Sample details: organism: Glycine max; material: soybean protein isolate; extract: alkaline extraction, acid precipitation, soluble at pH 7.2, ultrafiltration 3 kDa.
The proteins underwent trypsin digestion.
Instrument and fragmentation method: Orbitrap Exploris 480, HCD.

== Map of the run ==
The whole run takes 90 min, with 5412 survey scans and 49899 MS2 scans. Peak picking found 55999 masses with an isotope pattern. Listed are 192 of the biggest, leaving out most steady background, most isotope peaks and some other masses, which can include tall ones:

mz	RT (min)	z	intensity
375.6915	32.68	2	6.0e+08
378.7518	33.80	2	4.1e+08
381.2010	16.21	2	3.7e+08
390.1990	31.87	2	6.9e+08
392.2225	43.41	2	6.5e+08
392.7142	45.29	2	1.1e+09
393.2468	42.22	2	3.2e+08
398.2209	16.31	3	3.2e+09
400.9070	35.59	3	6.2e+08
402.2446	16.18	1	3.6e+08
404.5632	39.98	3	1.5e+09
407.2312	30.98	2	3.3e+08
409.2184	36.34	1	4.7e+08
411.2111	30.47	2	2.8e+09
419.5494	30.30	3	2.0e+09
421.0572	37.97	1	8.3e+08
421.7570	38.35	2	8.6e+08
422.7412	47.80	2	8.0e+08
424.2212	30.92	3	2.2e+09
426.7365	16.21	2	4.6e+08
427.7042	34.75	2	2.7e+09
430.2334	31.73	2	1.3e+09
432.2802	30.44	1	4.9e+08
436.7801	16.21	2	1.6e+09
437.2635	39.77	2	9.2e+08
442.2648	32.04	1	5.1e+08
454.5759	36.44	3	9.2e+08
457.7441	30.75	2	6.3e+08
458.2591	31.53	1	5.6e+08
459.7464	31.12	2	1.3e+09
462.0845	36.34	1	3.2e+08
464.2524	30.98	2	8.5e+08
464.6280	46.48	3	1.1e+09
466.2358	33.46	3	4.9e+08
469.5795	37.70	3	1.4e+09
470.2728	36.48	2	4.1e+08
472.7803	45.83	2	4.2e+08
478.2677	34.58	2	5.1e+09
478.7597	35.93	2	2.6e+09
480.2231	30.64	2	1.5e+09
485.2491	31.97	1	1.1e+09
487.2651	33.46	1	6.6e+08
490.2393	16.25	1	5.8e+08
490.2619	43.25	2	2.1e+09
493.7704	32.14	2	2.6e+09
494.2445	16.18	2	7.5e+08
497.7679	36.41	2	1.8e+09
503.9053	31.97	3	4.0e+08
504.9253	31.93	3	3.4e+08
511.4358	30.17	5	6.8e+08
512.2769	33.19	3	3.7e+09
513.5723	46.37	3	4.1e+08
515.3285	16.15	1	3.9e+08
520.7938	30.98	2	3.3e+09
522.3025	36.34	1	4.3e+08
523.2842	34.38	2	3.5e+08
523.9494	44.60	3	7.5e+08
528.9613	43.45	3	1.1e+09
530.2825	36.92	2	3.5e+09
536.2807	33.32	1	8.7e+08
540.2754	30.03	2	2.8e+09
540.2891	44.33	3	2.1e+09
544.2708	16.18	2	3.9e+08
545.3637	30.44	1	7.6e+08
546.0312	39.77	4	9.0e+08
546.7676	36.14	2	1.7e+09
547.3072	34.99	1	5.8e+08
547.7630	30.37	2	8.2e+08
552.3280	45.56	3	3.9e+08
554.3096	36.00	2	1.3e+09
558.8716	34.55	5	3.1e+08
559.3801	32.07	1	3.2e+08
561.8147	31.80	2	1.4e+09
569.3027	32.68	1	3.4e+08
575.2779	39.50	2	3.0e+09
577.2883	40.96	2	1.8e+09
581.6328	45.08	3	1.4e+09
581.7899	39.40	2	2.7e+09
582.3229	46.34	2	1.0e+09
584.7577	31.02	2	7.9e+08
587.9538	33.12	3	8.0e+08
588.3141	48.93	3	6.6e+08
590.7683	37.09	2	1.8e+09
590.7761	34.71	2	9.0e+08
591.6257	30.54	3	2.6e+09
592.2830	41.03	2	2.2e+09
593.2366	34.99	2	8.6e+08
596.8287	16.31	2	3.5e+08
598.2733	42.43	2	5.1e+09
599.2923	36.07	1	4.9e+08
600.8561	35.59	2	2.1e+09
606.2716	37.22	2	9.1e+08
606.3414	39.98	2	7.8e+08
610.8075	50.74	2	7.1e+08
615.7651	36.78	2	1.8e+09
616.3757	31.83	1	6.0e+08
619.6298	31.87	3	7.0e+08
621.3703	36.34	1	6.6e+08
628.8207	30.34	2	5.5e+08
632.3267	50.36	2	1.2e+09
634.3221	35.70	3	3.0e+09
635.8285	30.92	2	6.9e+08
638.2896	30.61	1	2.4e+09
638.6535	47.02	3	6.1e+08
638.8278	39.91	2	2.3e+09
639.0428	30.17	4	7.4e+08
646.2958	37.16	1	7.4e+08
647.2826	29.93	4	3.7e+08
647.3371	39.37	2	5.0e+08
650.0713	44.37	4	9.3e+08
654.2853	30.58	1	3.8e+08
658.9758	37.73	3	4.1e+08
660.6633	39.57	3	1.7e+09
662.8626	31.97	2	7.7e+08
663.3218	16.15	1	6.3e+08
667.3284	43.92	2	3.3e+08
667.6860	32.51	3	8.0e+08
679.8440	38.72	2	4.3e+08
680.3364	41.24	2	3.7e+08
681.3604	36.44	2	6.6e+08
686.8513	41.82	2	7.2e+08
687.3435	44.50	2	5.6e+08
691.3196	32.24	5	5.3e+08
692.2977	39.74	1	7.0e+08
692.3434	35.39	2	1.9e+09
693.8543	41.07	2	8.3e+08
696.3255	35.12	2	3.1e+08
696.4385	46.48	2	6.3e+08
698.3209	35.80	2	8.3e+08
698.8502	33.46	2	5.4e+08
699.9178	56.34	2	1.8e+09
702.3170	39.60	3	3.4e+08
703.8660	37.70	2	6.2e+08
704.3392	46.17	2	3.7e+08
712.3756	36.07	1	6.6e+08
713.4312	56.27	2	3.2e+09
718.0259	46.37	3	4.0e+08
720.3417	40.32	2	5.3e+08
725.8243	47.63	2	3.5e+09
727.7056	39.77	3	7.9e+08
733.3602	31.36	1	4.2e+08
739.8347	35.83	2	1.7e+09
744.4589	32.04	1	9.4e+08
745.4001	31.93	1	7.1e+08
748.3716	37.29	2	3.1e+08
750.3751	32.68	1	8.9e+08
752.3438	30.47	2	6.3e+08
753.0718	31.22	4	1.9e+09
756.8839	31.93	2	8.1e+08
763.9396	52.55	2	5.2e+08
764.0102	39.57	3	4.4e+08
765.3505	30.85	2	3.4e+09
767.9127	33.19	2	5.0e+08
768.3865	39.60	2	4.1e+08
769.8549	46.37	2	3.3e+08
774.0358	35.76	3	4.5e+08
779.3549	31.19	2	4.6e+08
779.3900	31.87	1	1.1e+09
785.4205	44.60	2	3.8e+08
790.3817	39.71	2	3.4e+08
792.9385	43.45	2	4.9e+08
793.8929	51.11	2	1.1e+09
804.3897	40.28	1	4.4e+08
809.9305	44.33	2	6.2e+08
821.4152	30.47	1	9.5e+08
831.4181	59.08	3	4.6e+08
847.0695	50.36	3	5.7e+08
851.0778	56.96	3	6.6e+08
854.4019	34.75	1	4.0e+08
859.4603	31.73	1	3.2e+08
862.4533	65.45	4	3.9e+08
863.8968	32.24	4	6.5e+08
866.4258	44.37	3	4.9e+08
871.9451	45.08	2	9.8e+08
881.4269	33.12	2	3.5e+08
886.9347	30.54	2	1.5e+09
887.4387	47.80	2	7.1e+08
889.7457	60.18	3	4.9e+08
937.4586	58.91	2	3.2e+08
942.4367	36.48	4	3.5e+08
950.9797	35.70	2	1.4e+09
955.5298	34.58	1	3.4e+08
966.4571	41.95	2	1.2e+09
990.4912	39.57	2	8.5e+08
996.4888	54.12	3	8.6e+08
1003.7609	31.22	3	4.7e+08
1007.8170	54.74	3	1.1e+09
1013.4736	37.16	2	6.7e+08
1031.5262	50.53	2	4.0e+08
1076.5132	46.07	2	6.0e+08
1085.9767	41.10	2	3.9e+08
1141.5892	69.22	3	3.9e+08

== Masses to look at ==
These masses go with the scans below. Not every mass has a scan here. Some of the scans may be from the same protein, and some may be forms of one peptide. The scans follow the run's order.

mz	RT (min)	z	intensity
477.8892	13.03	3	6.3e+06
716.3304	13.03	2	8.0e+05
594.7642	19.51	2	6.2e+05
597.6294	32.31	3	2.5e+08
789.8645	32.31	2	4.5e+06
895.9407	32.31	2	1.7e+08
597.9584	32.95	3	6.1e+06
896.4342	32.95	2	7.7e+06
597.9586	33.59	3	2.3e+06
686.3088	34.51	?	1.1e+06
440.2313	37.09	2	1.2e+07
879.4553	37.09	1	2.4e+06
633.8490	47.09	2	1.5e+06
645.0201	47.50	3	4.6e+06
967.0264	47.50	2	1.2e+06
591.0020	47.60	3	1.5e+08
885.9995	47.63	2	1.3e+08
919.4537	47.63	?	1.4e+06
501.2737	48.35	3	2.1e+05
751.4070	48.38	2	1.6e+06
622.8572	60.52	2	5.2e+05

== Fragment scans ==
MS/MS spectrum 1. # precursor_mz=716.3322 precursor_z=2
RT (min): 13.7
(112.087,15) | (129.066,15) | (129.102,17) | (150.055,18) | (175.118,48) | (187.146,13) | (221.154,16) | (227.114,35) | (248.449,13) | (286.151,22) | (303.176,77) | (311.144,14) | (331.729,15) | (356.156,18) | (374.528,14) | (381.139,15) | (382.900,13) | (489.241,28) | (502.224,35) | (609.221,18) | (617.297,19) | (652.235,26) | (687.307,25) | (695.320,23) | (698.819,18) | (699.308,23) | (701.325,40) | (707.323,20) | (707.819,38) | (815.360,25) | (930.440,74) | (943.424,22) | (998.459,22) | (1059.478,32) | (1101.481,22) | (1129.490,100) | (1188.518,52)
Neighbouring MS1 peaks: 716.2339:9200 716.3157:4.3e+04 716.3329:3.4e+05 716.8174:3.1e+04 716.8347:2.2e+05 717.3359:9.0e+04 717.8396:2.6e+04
Proposed peptides:
1. SREEGQQQGEQR | 0.99
From: Beta-conglycinin alpha subunit 1 (CG-3, P0DO16)
Ions assigned: 1129.49 is b10, 303.18 is y2, 930.44 is y8, 1188.52 is y10, 175.12 is y1, 707.82 is p-NH3^2+, 502.22 is b4, 227.11 is b2-NH3, 1059.48 is y9, 489.24 is y4, 687.31 is b6, 815.36 is b7, 286.15 is y2-NH3, 943.42 is b8, 1101.48 is a10, 707.32 is p-H2O^2+, 617.30 is y5, 356.16 is b3-NH3, 112.09 is imm. R-NH3

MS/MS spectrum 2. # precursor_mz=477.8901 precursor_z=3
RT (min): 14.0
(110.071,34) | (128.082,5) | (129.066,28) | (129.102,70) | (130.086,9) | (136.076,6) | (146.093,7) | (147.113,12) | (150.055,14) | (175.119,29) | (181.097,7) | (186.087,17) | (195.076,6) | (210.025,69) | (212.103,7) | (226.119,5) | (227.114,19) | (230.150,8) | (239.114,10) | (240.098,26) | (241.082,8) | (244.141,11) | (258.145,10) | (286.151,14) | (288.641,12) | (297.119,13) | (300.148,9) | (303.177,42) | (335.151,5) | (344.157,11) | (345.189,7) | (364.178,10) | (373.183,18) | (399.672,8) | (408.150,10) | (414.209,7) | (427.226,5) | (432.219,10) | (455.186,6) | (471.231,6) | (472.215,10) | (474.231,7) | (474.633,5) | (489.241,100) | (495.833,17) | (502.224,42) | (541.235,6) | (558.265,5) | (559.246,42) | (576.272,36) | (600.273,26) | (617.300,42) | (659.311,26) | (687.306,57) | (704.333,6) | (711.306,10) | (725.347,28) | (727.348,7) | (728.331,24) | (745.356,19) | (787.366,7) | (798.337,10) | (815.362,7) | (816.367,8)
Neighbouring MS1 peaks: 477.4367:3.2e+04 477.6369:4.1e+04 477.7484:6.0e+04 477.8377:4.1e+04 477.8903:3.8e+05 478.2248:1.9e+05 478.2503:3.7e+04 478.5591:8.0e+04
The same neutral mass as scan 1, in a different charge state and at about the same time. The peaks in common include scan 1's b4, b6, b7, y1, y2, y4 and y5.
Proposed peptides:
1. SREEGQQQGEQR | 0.99
From: Beta-conglycinin alpha subunit 1 (CG-3, P0DO16)
Ions assigned: 489.24 is y4, 687.31 is b6, 502.22 is b4, 303.18 is y2, 559.25 is b5, 617.30 is y5, 175.12 is y1, 600.27 is y5-NH3, 659.31 is a6, 728.33 is y6-NH3, 227.11 is b2-NH3, 745.36 is y6, 373.18 is b3, 186.09 is int. GQ, 286.15 is y2-NH3, 344.16 is b6^2+, 244.14 is b2, 432.22 is y3, 364.18 is y6-H2O^2+, 472.22 is b8^2+, 798.34 is b7-NH3, 300.15 is y5-H2O^2+, 399.67 is b7-NH3^2+, 815.36 is b7, 345.19 is a3, 787.37 is a7, 727.35 is y6-H2O, 474.23 is a4, 414.21 is y3-H2O, 541.24 is b5-H2O, 471.23 is y4-H2O, 335.15 is b6-H2O^2+

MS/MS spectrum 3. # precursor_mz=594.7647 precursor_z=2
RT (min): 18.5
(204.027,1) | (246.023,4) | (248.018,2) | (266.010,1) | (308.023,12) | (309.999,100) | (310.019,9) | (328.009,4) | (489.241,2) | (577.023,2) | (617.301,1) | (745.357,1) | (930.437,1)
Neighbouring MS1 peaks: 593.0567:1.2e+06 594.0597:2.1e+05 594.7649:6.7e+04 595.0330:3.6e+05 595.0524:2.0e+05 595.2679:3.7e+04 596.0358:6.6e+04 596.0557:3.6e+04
Compared with scan 2, this peptide measures about 243.13 Da lighter. Recurring here: scan 2's y4, y5 and y6.
Proposed peptides:
1. EEGQQQGEQR | 0.90
From: Beta-conglycinin alpha subunit 1 (CG-3, P0DO16)
Ions assigned: 489.24 is y4, 745.36 is y6, 930.44 is y8, 617.30 is y5

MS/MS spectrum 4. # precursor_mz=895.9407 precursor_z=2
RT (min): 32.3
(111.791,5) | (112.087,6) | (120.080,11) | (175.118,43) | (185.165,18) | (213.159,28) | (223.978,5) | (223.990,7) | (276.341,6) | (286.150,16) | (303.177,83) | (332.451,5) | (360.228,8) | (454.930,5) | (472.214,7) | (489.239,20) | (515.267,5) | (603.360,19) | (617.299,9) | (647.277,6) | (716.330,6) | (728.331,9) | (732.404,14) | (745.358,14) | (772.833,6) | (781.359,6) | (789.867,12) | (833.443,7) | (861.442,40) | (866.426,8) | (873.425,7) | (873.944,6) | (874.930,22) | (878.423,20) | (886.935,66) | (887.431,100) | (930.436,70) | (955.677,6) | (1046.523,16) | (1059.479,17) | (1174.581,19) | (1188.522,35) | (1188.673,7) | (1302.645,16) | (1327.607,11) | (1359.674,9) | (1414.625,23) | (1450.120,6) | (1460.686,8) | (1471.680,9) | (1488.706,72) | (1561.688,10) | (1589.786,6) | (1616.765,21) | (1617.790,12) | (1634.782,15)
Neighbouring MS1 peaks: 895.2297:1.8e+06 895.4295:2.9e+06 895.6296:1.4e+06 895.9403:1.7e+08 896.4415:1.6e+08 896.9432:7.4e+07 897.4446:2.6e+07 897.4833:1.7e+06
Compared with scan 1, the neutral mass is about 359.22 Da heavier. Shared peaks include that scan's y1, y2, y4, y5, y8, y9 and y10. Shifted by that mass: that scan's b4 to 861.44 (b7 here), b6 to 1046.52 (b9 here), b7 to 1174.58 (b10 here), b8 to 1302.65 (b11 here), b10 to 1488.71 (b13 here).
Proposed peptides:
1. VLFSREEGQQQGEQR | 0.99
From: Beta-conglycinin alpha subunit 1 (CG-3, P0DO16)
Ions assigned: 887.43 is p-NH3^2+, 303.18 is y2, 1488.71 is b13, 930.44 is y8, 886.94 is p-H2O^2+, 175.12 is y1, 861.44 is b7, 1188.52 is y10, 213.16 is b2, 1414.63 is y12-NH3, 1616.77 is b14, 489.24 is y4, 1174.58 is b10, 603.36 is b5, 185.17 is a2, 1059.48 is y9, 1302.65 is b11, 286.15 is y2-NH3, 1046.52 is b9, 745.36 is y6, 732.40 is b6, 789.87 is y13^2+, 1327.61 is y11-NH3, 120.08 is imm. F, 1561.69 is y13-NH3, 1359.67 is b12, 617.30 is y5, 728.33 is y6-NH3, 1471.68 is b13-NH3, 360.23 is b3, 472.21 is y4-NH3, 716.33 is y12^2+, 781.36 is y13-NH3^2+, 112.09 is imm. R-NH3

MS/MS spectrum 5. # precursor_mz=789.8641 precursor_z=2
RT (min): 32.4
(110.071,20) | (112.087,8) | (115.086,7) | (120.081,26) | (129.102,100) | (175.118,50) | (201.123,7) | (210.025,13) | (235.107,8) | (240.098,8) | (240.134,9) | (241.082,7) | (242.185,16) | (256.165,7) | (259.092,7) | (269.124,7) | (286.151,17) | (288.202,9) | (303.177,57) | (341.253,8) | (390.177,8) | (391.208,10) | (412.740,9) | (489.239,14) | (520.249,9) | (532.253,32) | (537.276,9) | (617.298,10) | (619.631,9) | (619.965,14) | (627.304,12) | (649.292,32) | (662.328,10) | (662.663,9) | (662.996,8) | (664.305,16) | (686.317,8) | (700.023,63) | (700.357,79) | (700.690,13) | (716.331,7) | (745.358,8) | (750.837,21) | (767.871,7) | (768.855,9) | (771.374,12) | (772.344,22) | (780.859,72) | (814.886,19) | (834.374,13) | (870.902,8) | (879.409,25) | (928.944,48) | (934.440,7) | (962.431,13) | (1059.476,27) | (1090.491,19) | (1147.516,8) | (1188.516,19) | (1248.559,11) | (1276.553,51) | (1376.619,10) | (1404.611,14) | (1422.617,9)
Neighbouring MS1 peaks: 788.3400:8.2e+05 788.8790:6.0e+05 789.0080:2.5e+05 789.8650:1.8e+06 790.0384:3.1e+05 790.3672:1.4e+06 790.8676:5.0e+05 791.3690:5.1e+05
Compared with scan 1, the neutral mass is about 147.06 Da heavier. The peaks in common include that scan's y1, y2, y4, y5, y9 and y10. Shifted by that mass: scan 1's b4 to 649.29 (b5 here), b6 to 834.37 (b7 here), b7 to 962.43 (b8 here), b8 to 1090.49 (b9 here), b10 to 1276.55 (b11 here).
Proposed peptides:
1. FSREEGQQQGEQR | 0.99
From: Beta-conglycinin alpha subunit 1 (CG-3, P0DO16)
Ions assigned: 780.86 is p-H2O^2+, 303.18 is y2, 1276.55 is b11, 175.12 is y1, 649.29 is b5, 1059.48 is y9, 120.08 is imm. F, 1188.52 is y10, 1090.49 is b9, 286.15 is y2-NH3, 664.31 is y11-NH3^2+, 1404.61 is b12, 489.24 is y4, 962.43 is b8, 834.37 is b7, 1248.56 is a11, 617.30 is y5, 391.21 is b3, 1376.62 is a12, 520.25 is b4, 745.36 is y6, 1147.52 is b10, 235.11 is b2, 112.09 is imm. R-NH3, 241.08 is int. EE-H2O, 259.09 is int. EE, 716.33 is y12^2+, 934.44 is a8

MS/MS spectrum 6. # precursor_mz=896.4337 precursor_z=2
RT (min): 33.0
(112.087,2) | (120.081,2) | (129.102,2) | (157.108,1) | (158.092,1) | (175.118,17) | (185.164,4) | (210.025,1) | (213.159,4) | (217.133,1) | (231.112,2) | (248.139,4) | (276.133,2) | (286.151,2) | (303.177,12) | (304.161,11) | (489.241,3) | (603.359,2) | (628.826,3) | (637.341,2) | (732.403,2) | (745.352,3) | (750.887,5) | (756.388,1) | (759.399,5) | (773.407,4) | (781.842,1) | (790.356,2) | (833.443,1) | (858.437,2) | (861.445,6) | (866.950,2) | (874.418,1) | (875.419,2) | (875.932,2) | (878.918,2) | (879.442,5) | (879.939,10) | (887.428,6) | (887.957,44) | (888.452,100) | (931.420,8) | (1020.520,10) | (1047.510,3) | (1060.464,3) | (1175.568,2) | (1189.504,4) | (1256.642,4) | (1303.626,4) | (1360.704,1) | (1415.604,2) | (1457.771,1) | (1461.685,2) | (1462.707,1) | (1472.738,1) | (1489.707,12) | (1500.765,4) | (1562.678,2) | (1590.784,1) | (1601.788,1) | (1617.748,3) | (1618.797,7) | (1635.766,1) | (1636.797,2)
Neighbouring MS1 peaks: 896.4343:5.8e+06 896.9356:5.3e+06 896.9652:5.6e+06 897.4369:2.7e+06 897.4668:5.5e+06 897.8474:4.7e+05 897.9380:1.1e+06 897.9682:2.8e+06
Relative to scan 4, this peptide measures about 0.99 Da heavier. Recurring here: scan 4's b2, b5, b6, b7, y1, y2, y4 and y6. Moved by the same mass: that scan's b9 to 1047.51, b10 to 1175.57, b11 to 1303.63, b14 to 1617.75, y8 to 931.42.
Proposed peptides:
1. VLFSREEGQ[Deamidated]QQGEQR | 0.95
From: Beta-conglycinin alpha subunit 1 (CG-3, P0DO16)
Ions assigned: 175.12 is y1, 303.18 is y2, 931.42 is y8, 887.43 is p-H2O^2+, 861.45 is b7, 1303.63 is b11, 185.16 is a2, 213.16 is b2, 1189.50 is y10, 1047.51 is b9, 489.24 is y4, 745.35 is y6, 1060.46 is y9, 1617.75 is b14, 286.15 is y2-NH3, 1415.60 is y12-NH3, 120.08 is imm. F, 1562.68 is y13-NH3, 603.36 is b5, 1175.57 is b10, 112.09 is imm. R-NH3, 790.36 is y13^2+, 732.40 is b6, 157.11 is y1-H2O, 781.84 is y13-NH3^2+, 158.09 is y1-NH3

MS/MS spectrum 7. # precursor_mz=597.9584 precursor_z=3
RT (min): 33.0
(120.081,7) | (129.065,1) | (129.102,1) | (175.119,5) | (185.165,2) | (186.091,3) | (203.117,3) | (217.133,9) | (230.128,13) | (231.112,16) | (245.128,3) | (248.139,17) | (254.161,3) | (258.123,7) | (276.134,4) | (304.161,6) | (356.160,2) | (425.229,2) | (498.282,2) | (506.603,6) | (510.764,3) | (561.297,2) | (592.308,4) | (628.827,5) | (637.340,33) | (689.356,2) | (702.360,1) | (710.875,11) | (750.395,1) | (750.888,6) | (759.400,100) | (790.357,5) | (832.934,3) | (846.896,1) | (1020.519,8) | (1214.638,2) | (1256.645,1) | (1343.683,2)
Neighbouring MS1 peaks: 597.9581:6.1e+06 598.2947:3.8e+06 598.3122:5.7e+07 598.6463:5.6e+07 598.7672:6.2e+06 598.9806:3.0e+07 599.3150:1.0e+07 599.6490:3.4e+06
Compared with scan 4, the neutral mass is about 0.99 Da heavier. Shared peaks include that scan's y1. Moved by the same mass, divided by the ion's charge: scan 4's y2 to 304.16, y13^2+ to 790.36.
Proposed peptides:
1. VLFSREEGQQQGEQ[Deamidated]R | 0.55
From: Beta-conglycinin alpha subunit 1 (CG-3, P0DO16), if the peptide is right
Ions assigned: 120.08 is imm. F, 304.16 is y2, 790.36 is y13^2+, 175.12 is y1, 185.17 is a2, 846.90 is y14^2+

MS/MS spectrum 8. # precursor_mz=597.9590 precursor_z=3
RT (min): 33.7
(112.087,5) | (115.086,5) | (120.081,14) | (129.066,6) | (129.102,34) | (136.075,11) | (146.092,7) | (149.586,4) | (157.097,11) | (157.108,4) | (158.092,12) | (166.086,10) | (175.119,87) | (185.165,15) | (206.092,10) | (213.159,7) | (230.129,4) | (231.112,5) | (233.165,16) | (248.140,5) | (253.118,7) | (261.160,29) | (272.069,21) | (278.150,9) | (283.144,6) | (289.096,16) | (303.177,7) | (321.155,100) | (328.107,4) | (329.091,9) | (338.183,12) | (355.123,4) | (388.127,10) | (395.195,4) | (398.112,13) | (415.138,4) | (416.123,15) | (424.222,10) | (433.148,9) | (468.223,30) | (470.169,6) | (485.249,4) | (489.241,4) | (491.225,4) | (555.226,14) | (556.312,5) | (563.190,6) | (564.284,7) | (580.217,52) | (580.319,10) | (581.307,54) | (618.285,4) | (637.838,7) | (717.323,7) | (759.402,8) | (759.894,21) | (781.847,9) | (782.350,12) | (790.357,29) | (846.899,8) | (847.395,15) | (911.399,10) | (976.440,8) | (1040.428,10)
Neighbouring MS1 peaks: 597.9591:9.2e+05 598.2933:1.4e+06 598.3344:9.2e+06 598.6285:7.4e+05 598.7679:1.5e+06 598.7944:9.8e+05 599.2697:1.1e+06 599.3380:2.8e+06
The same neutral mass as scan 6, in a different charge state. A modification may sit on another residue here, which would move the fragments between the two sites. Recurring here: scan 6's b2, y1, y2, y4 and y13^2+.
Proposed peptides:
1. VLFSREEGQQQ[Deamidated]GEQR | 0.65
From: Beta-conglycinin alpha subunit 1 (CG-3, P0DO16), if the peptide is right
Ions assigned: 175.12 is y1, 790.36 is y13^2+, 185.17 is a2, 847.40 is y14^2+ isotope, 120.08 is imm. F, 158.09 is y1-NH3, 782.35 is y13-NH3^2+ isotope, 781.85 is y13-NH3^2+, 846.90 is y14^2+, 303.18 is y2, 213.16 is b2, 112.09 is imm. R-NH3, 157.11 is y1-H2O, 618.29 is y5, 489.24 is y4

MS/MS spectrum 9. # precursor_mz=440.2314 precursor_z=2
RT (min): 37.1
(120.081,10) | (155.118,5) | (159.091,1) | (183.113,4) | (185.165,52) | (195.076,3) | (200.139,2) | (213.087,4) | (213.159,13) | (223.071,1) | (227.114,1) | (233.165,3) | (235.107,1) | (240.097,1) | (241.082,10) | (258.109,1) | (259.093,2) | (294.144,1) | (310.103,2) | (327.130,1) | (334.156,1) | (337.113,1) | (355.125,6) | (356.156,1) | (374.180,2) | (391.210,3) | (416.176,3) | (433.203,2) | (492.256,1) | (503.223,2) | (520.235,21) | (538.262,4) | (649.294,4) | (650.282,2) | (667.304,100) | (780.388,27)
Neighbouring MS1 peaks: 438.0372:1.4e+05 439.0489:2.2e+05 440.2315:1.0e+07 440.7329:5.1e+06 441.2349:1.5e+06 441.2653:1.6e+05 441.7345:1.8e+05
Proposed peptides:
1. VLFSREE | 0.98
From: Beta-conglycinin alpha subunit 1 (CG-3, P0DO16)
Ions assigned: 667.30 is y5, 185.17 is a2, 780.39 is y6, 520.24 is y4, 213.16 is b2, 120.08 is imm. F, 649.29 is y5-H2O, 416.18 is y3-NH3, 391.21 is int. FSR, 433.20 is y3, 650.28 is y5-NH3, 259.09 is y2-H2O, 334.16 is y5^2+, 235.11 is int. FS

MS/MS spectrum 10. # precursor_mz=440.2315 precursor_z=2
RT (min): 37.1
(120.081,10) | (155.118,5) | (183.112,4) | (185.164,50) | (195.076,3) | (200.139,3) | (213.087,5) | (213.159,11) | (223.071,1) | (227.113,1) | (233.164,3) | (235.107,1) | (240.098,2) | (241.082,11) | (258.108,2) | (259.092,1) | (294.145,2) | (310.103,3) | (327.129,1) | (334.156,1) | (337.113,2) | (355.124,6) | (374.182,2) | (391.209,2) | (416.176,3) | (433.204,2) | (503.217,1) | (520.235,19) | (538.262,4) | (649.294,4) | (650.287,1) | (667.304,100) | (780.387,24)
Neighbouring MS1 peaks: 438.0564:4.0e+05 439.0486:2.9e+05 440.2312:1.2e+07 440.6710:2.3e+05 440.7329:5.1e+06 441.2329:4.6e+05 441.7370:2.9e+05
Same precursor as scan 9 and at about the same time. Recurring here: that scan's b2, y3, y4, y5, y5^2+ and y6.
Proposed peptides:
1. VLFSREE | 0.98
From: Beta-conglycinin alpha subunit 1 (CG-3, P0DO16)
Ions assigned: 667.30 is y5, 185.16 is a2, 780.39 is y6, 520.24 is y4, 213.16 is b2, 120.08 is imm. F, 649.29 is y5-H2O, 416.18 is y3-NH3, 433.20 is y3, 391.21 is int. FSR, 259.09 is y2-H2O, 334.16 is y5^2+, 235.11 is int. FS

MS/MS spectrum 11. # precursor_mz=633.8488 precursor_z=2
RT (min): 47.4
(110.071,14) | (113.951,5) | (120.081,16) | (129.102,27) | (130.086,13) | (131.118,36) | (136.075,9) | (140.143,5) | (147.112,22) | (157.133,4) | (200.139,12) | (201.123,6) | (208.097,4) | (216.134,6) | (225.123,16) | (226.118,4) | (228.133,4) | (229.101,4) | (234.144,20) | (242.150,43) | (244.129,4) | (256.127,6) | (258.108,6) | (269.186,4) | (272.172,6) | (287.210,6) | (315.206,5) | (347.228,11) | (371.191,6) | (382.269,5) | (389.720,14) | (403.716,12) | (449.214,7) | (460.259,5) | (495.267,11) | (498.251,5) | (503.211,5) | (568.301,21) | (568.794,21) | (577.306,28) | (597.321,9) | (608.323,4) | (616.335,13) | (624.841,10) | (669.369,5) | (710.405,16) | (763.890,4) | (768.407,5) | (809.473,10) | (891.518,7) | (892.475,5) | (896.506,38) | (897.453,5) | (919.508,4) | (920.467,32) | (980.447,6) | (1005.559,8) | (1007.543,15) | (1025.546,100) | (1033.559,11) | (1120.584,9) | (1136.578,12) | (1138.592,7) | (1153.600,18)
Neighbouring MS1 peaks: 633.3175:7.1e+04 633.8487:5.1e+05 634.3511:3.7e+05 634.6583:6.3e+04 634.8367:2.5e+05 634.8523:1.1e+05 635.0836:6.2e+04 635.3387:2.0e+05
Proposed peptides:
1. LQESVIVEISK, carrying a sodium ion in place of a proton (+21.982 Da) at an undetermined site | 0.90
From: Beta-conglycinin alpha subunit 1 (CG-3, P0DO16) (or a close relative)
Ions assigned: 1025.55 is y9, 242.15 is b2, 896.51 is y8, 920.47 is b8, 577.31 is y10^2+, 129.10 is y1-H2O, 147.11 is y1, 568.30 is y10-H2O^2+, 568.79 is y10-NH3^2+, 234.14 is y2, 1153.60 is y10, 225.12 is b2-NH3, 710.41 is y6, 1007.54 is y9-H2O, 130.09 is y1-NH3, 1136.58 is y10-NH3, 347.23 is y3, 1033.56 is b9, 809.47 is y7, 624.84 is p-H2O^2+, 1120.58 is b10, 597.32 is y5, 1005.56 is a9, 201.12 is int. IS, 216.13 is y2-H2O, 258.11 is int. QE, 371.19 is b3, 498.25 is y4, 892.48 is a8

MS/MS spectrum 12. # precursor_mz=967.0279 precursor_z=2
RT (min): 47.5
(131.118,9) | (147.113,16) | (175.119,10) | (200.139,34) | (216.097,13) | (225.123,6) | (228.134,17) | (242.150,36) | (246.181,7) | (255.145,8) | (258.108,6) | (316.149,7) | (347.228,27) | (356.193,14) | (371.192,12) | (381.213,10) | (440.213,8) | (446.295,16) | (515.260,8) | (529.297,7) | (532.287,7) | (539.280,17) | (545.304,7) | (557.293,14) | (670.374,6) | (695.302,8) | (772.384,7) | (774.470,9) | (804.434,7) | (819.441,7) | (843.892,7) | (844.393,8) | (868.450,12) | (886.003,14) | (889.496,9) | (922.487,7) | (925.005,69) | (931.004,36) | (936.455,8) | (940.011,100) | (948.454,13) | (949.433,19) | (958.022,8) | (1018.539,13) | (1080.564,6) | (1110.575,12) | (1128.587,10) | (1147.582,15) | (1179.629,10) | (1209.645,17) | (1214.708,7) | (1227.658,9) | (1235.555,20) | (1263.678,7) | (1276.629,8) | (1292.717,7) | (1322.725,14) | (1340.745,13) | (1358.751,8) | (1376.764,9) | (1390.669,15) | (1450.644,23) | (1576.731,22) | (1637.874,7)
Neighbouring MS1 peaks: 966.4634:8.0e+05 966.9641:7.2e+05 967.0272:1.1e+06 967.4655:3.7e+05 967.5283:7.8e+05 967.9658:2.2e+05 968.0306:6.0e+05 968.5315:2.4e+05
Against scan 11, the neutral mass is about 666.36 Da heavier. The peaks in common include that scan's b2 and b3. Moved by the same mass: that scan's y5 to 1263.68 (y9 here), y6 to 1376.76 (y10 here).
Proposed peptides:
1. LQESVIVEISK[Hex]EQIR | 0.85
From: Beta-conglycinin alpha subunit 1 (CG-3, P0DO16)
Ions assigned: 242.15 is b2, 539.28 is b5-H2O, 1147.58 is y8-NH3, 557.29 is b5, 1018.54 is y7-NH3, 371.19 is b3, 175.12 is y1, 1376.76 is y10, 1358.75 is y10-H2O, 440.21 is b4-H2O, 958.02 is p-H2O^2+, 922.49 is y6, 545.30 is y4, 529.30 is a5, 1263.68 is y9, 670.37 is b6, 225.12 is b2-NH3

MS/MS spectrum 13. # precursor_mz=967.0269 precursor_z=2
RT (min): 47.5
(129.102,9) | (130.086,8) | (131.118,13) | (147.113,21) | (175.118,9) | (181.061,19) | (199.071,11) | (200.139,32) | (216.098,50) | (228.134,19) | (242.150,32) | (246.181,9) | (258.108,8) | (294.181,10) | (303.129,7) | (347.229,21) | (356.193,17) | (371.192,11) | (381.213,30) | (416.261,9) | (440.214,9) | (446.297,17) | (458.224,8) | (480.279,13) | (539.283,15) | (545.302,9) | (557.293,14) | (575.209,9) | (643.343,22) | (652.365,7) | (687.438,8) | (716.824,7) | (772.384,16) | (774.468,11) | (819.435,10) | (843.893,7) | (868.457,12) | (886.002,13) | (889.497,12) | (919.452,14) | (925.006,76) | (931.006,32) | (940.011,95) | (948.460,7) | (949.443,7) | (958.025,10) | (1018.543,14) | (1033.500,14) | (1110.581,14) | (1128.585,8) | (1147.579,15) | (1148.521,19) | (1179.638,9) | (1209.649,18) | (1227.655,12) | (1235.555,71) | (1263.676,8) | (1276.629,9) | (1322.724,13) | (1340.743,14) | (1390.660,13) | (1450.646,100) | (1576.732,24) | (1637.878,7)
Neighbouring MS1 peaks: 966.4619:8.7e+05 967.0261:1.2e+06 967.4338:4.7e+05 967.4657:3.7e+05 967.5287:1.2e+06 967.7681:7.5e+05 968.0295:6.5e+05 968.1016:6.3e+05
Proposed peptides:
1. LQESVIVEISK[Hex]EQIR | 0.30
From: Beta-conglycinin alpha subunit 1 (CG-3, P0DO16), if the peptide is right
Ions assigned: 242.15 is b2, 1147.58 is y8-NH3, 539.28 is b5-H2O, 557.29 is b5, 1018.54 is y7-NH3, 371.19 is b3, 958.03 is p-H2O^2+, 545.30 is y4, 175.12 is y1, 416.26 is y3, 440.21 is b4-H2O, 458.22 is b4, 1263.68 is y9, 652.37 is b6-H2O

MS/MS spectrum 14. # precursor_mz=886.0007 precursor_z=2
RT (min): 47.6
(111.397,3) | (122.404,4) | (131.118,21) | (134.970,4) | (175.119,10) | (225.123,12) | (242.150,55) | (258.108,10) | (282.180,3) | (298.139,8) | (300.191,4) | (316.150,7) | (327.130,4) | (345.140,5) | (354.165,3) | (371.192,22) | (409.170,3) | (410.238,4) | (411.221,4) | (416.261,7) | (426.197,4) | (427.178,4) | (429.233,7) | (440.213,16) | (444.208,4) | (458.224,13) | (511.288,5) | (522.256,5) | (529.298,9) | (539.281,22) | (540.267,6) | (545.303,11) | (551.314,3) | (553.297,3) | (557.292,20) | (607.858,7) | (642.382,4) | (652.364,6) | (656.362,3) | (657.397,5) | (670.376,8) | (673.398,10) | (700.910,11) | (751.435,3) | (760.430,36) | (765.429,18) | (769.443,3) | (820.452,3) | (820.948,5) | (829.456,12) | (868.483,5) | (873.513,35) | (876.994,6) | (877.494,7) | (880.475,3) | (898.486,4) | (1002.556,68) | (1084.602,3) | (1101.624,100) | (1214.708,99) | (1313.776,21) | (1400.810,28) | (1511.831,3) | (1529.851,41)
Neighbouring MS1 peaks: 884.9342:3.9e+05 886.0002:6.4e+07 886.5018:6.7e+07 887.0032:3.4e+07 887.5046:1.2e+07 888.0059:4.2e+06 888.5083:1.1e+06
Against scan 12, this peptide measures about 162.05 Da lighter. Shared peaks include scan 12's b2, b3, b5, b6, y1 and y4. Shifted by that mass: that scan's y6 to 760.43, y9 to 1101.62, y10 to 1214.71.
Proposed peptides:
1. LQESVIVEISKEQIR | 0.99
From: Beta-conglycinin alpha subunit 1 (CG-3, P0DO16)
Ions assigned: 1101.62 is y9, 1214.71 is y10, 1002.56 is y8, 242.15 is b2, 1529.85 is y13, 760.43 is y6, 873.51 is y7, 1400.81 is y12, 371.19 is b3, 539.28 is b5-H2O, 1313.78 is y11, 557.29 is b5, 765.43 is y13^2+, 440.21 is b4-H2O, 458.22 is b4, 225.12 is b2-NH3, 829.46 is y14^2+, 700.91 is y12^2+, 545.30 is y4, 258.11 is int. QE, 673.40 is y5, 175.12 is y1, 529.30 is a5, 670.38 is b6, 298.14 is int. ESV-H2O, 316.15 is int. ESV, 607.86 is y10^2+, 877.49 is p-NH3^2+, 416.26 is y3, 429.23 is int. ESVI, 652.36 is b6-H2O, 876.99 is p-H2O^2+, 540.27 is b5-NH3, 820.95 is y14-NH3^2+, 345.14 is int. QES, 657.40 is y11^2+, 444.21 is int. QESV, 898.49 is b8, 327.13 is int. QES-H2O, 642.38 is a6, 300.19 is int. SVI, 551.31 is y9^2+, 769.44 is b7, 820.45 is y14-H2O^2+, 880.48 is b8-H2O, 1511.83 is y13-H2O, 282.18 is int. SVI-H2O, 751.44 is b7-H2O, 1084.60 is y9-NH3, 354.17 is b3-NH3

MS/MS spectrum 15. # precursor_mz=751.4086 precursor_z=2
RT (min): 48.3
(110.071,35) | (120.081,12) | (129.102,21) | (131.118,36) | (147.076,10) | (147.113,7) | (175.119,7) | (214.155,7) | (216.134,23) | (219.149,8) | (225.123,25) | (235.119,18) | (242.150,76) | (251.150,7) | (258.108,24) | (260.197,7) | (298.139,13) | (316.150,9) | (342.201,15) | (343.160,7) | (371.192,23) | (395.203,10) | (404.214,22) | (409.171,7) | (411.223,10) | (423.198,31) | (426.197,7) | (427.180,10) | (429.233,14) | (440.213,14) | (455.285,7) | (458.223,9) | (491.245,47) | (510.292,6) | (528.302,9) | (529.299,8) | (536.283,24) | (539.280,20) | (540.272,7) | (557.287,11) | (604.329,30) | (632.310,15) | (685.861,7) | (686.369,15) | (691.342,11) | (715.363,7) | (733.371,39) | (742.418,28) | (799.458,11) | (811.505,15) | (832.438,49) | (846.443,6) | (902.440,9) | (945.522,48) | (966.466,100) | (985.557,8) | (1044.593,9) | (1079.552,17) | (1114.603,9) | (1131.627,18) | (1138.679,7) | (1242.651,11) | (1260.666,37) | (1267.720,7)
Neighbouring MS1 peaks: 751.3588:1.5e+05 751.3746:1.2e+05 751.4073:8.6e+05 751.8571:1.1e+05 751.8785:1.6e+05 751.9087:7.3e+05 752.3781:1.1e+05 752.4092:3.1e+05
Relative to scan 14, the neutral mass is about 269.18 Da lighter. The peaks in common include scan 14's b2, b3, b4 and b5. Shifted by that mass: that scan's y3 to 147.08 (y1 here), y5 to 404.21 (y3 here), y6 to 491.25 (y4 here), y7 to 604.33 (y5 here), y8 to 733.37 (y6 here).
Proposed peptides:
1. LQESVIVEISKEQ | 0.99
From: Beta-conglycinin alpha subunit 1 (CG-3, P0DO16)
Ions assigned: 242.15 is b2, 832.44 is y7, 945.52 is y8, 491.25 is y4, 733.37 is y6, 1260.67 is y11, 604.33 is y5, 225.12 is b2-NH3, 258.11 is y2-H2O, 371.19 is b3, 216.13 is int. SK, 404.21 is y3, 539.28 is b5-H2O, 1131.63 is y10, 342.20 is int. IVE, 440.21 is b4-H2O, 429.23 is int. ESVI, 298.14 is int. ESV-H2O, 557.29 is b5, 1242.65 is y11-H2O, 147.08 is y1, 1114.60 is y10-NH3, 316.15 is int. ESV, 1044.59 is y9, 458.22 is b4, 529.30 is a5, 715.36 is y6-H2O, 685.86 is y12-H2O^2+, 455.29 is int. IVEI, 214.16 is a2

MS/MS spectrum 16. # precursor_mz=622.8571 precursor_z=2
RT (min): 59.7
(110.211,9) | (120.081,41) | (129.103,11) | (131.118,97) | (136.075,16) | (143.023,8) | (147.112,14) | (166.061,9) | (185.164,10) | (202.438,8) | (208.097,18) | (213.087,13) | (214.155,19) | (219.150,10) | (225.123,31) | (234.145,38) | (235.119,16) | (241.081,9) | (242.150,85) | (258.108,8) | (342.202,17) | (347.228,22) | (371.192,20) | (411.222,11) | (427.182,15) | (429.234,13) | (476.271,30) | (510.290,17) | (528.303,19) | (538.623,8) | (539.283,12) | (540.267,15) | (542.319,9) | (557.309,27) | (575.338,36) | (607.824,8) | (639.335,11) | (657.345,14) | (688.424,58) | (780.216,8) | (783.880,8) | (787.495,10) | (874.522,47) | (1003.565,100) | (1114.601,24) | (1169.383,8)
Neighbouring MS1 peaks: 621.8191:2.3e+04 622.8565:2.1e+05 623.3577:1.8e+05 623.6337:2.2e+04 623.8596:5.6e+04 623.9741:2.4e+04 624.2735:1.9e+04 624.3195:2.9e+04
Against scan 11, this peptide measures about 21.98 Da lighter. Shared peaks include scan 11's b2, b3, y1, y2 and y3. Shifted by that mass: scan 11's y4 to 476.27, y5 to 575.34, y6 to 688.42, y7 to 787.50, y8 to 874.52.
Proposed peptides:
1. LQESVIVEISK | 0.99
From: Beta-conglycinin alpha subunit 1 (CG-3, P0DO16) (or a close relative)
Ions assigned: 1003.57 is y9, 242.15 is b2, 688.42 is y6, 874.52 is y8, 234.15 is y2, 575.34 is y5, 225.12 is b2-NH3, 476.27 is y4, 557.31 is y10-H2O^2+, 1114.60 is y10-NH3, 347.23 is y3, 371.19 is b3, 214.16 is a2, 342.20 is int. IVE, 540.27 is b5-NH3, 147.11 is y1, 429.23 is int. ESVI, 539.28 is b5-H2O, 129.10 is y1-H2O, 787.50 is y7, 258.11 is int. QE

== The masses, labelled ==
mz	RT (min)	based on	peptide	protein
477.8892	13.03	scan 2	SREEGQQQGEQR	CG-3
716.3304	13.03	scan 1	SREEGQQQGEQR	CG-3
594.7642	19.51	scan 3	EEGQQQGEQR	CG-3
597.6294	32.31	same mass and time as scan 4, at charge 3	VLFSREEGQQQGEQR	CG-3
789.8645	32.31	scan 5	FSREEGQQQGEQR	CG-3
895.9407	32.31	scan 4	VLFSREEGQQQGEQR	CG-3
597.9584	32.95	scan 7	VLFSREEGQQQGEQ[Deamidated]R (uncertain)	CG-3, if the peptide is right
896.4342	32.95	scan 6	VLFSREEGQ[Deamidated]QQGEQR	CG-3
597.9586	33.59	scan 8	VLFSREEGQQQ[Deamidated]GEQR (uncertain)	CG-3, if the peptide is right
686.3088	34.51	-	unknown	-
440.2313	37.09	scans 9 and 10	VLFSREE	CG-3
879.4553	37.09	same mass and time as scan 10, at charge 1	VLFSREE	CG-3
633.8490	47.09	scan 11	LQESVIVEISK, carrying a sodium ion in place of a proton (+21.982 Da) at an undetermined site	CG-3 (or a close relative)
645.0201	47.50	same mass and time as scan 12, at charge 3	LQESVIVEISK[Hex]EQIR	CG-3
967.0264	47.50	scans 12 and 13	LQESVIVEISK[Hex]EQIR	CG-3
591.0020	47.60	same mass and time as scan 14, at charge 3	LQESVIVEISKEQIR	CG-3
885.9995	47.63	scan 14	LQESVIVEISKEQIR	CG-3
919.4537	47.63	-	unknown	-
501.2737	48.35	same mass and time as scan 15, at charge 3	LQESVIVEISKEQ	CG-3
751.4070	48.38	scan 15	LQESVIVEISKEQ	CG-3
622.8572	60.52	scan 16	LQESVIVEISK	CG-3 (or a close relative)

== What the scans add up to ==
- Scans 1, 2, 3, 4, 5, 6, 9, 10, 11, 12, 14, 15 and 16: 8 peptides of Beta-conglycinin alpha subunit 1 (CG-3, P0DO16). These scans cover residues 356-385 of its 605 residues. 1 of the peptides could also come from a close relative. Scans 7, 8 and 13 may belong here too.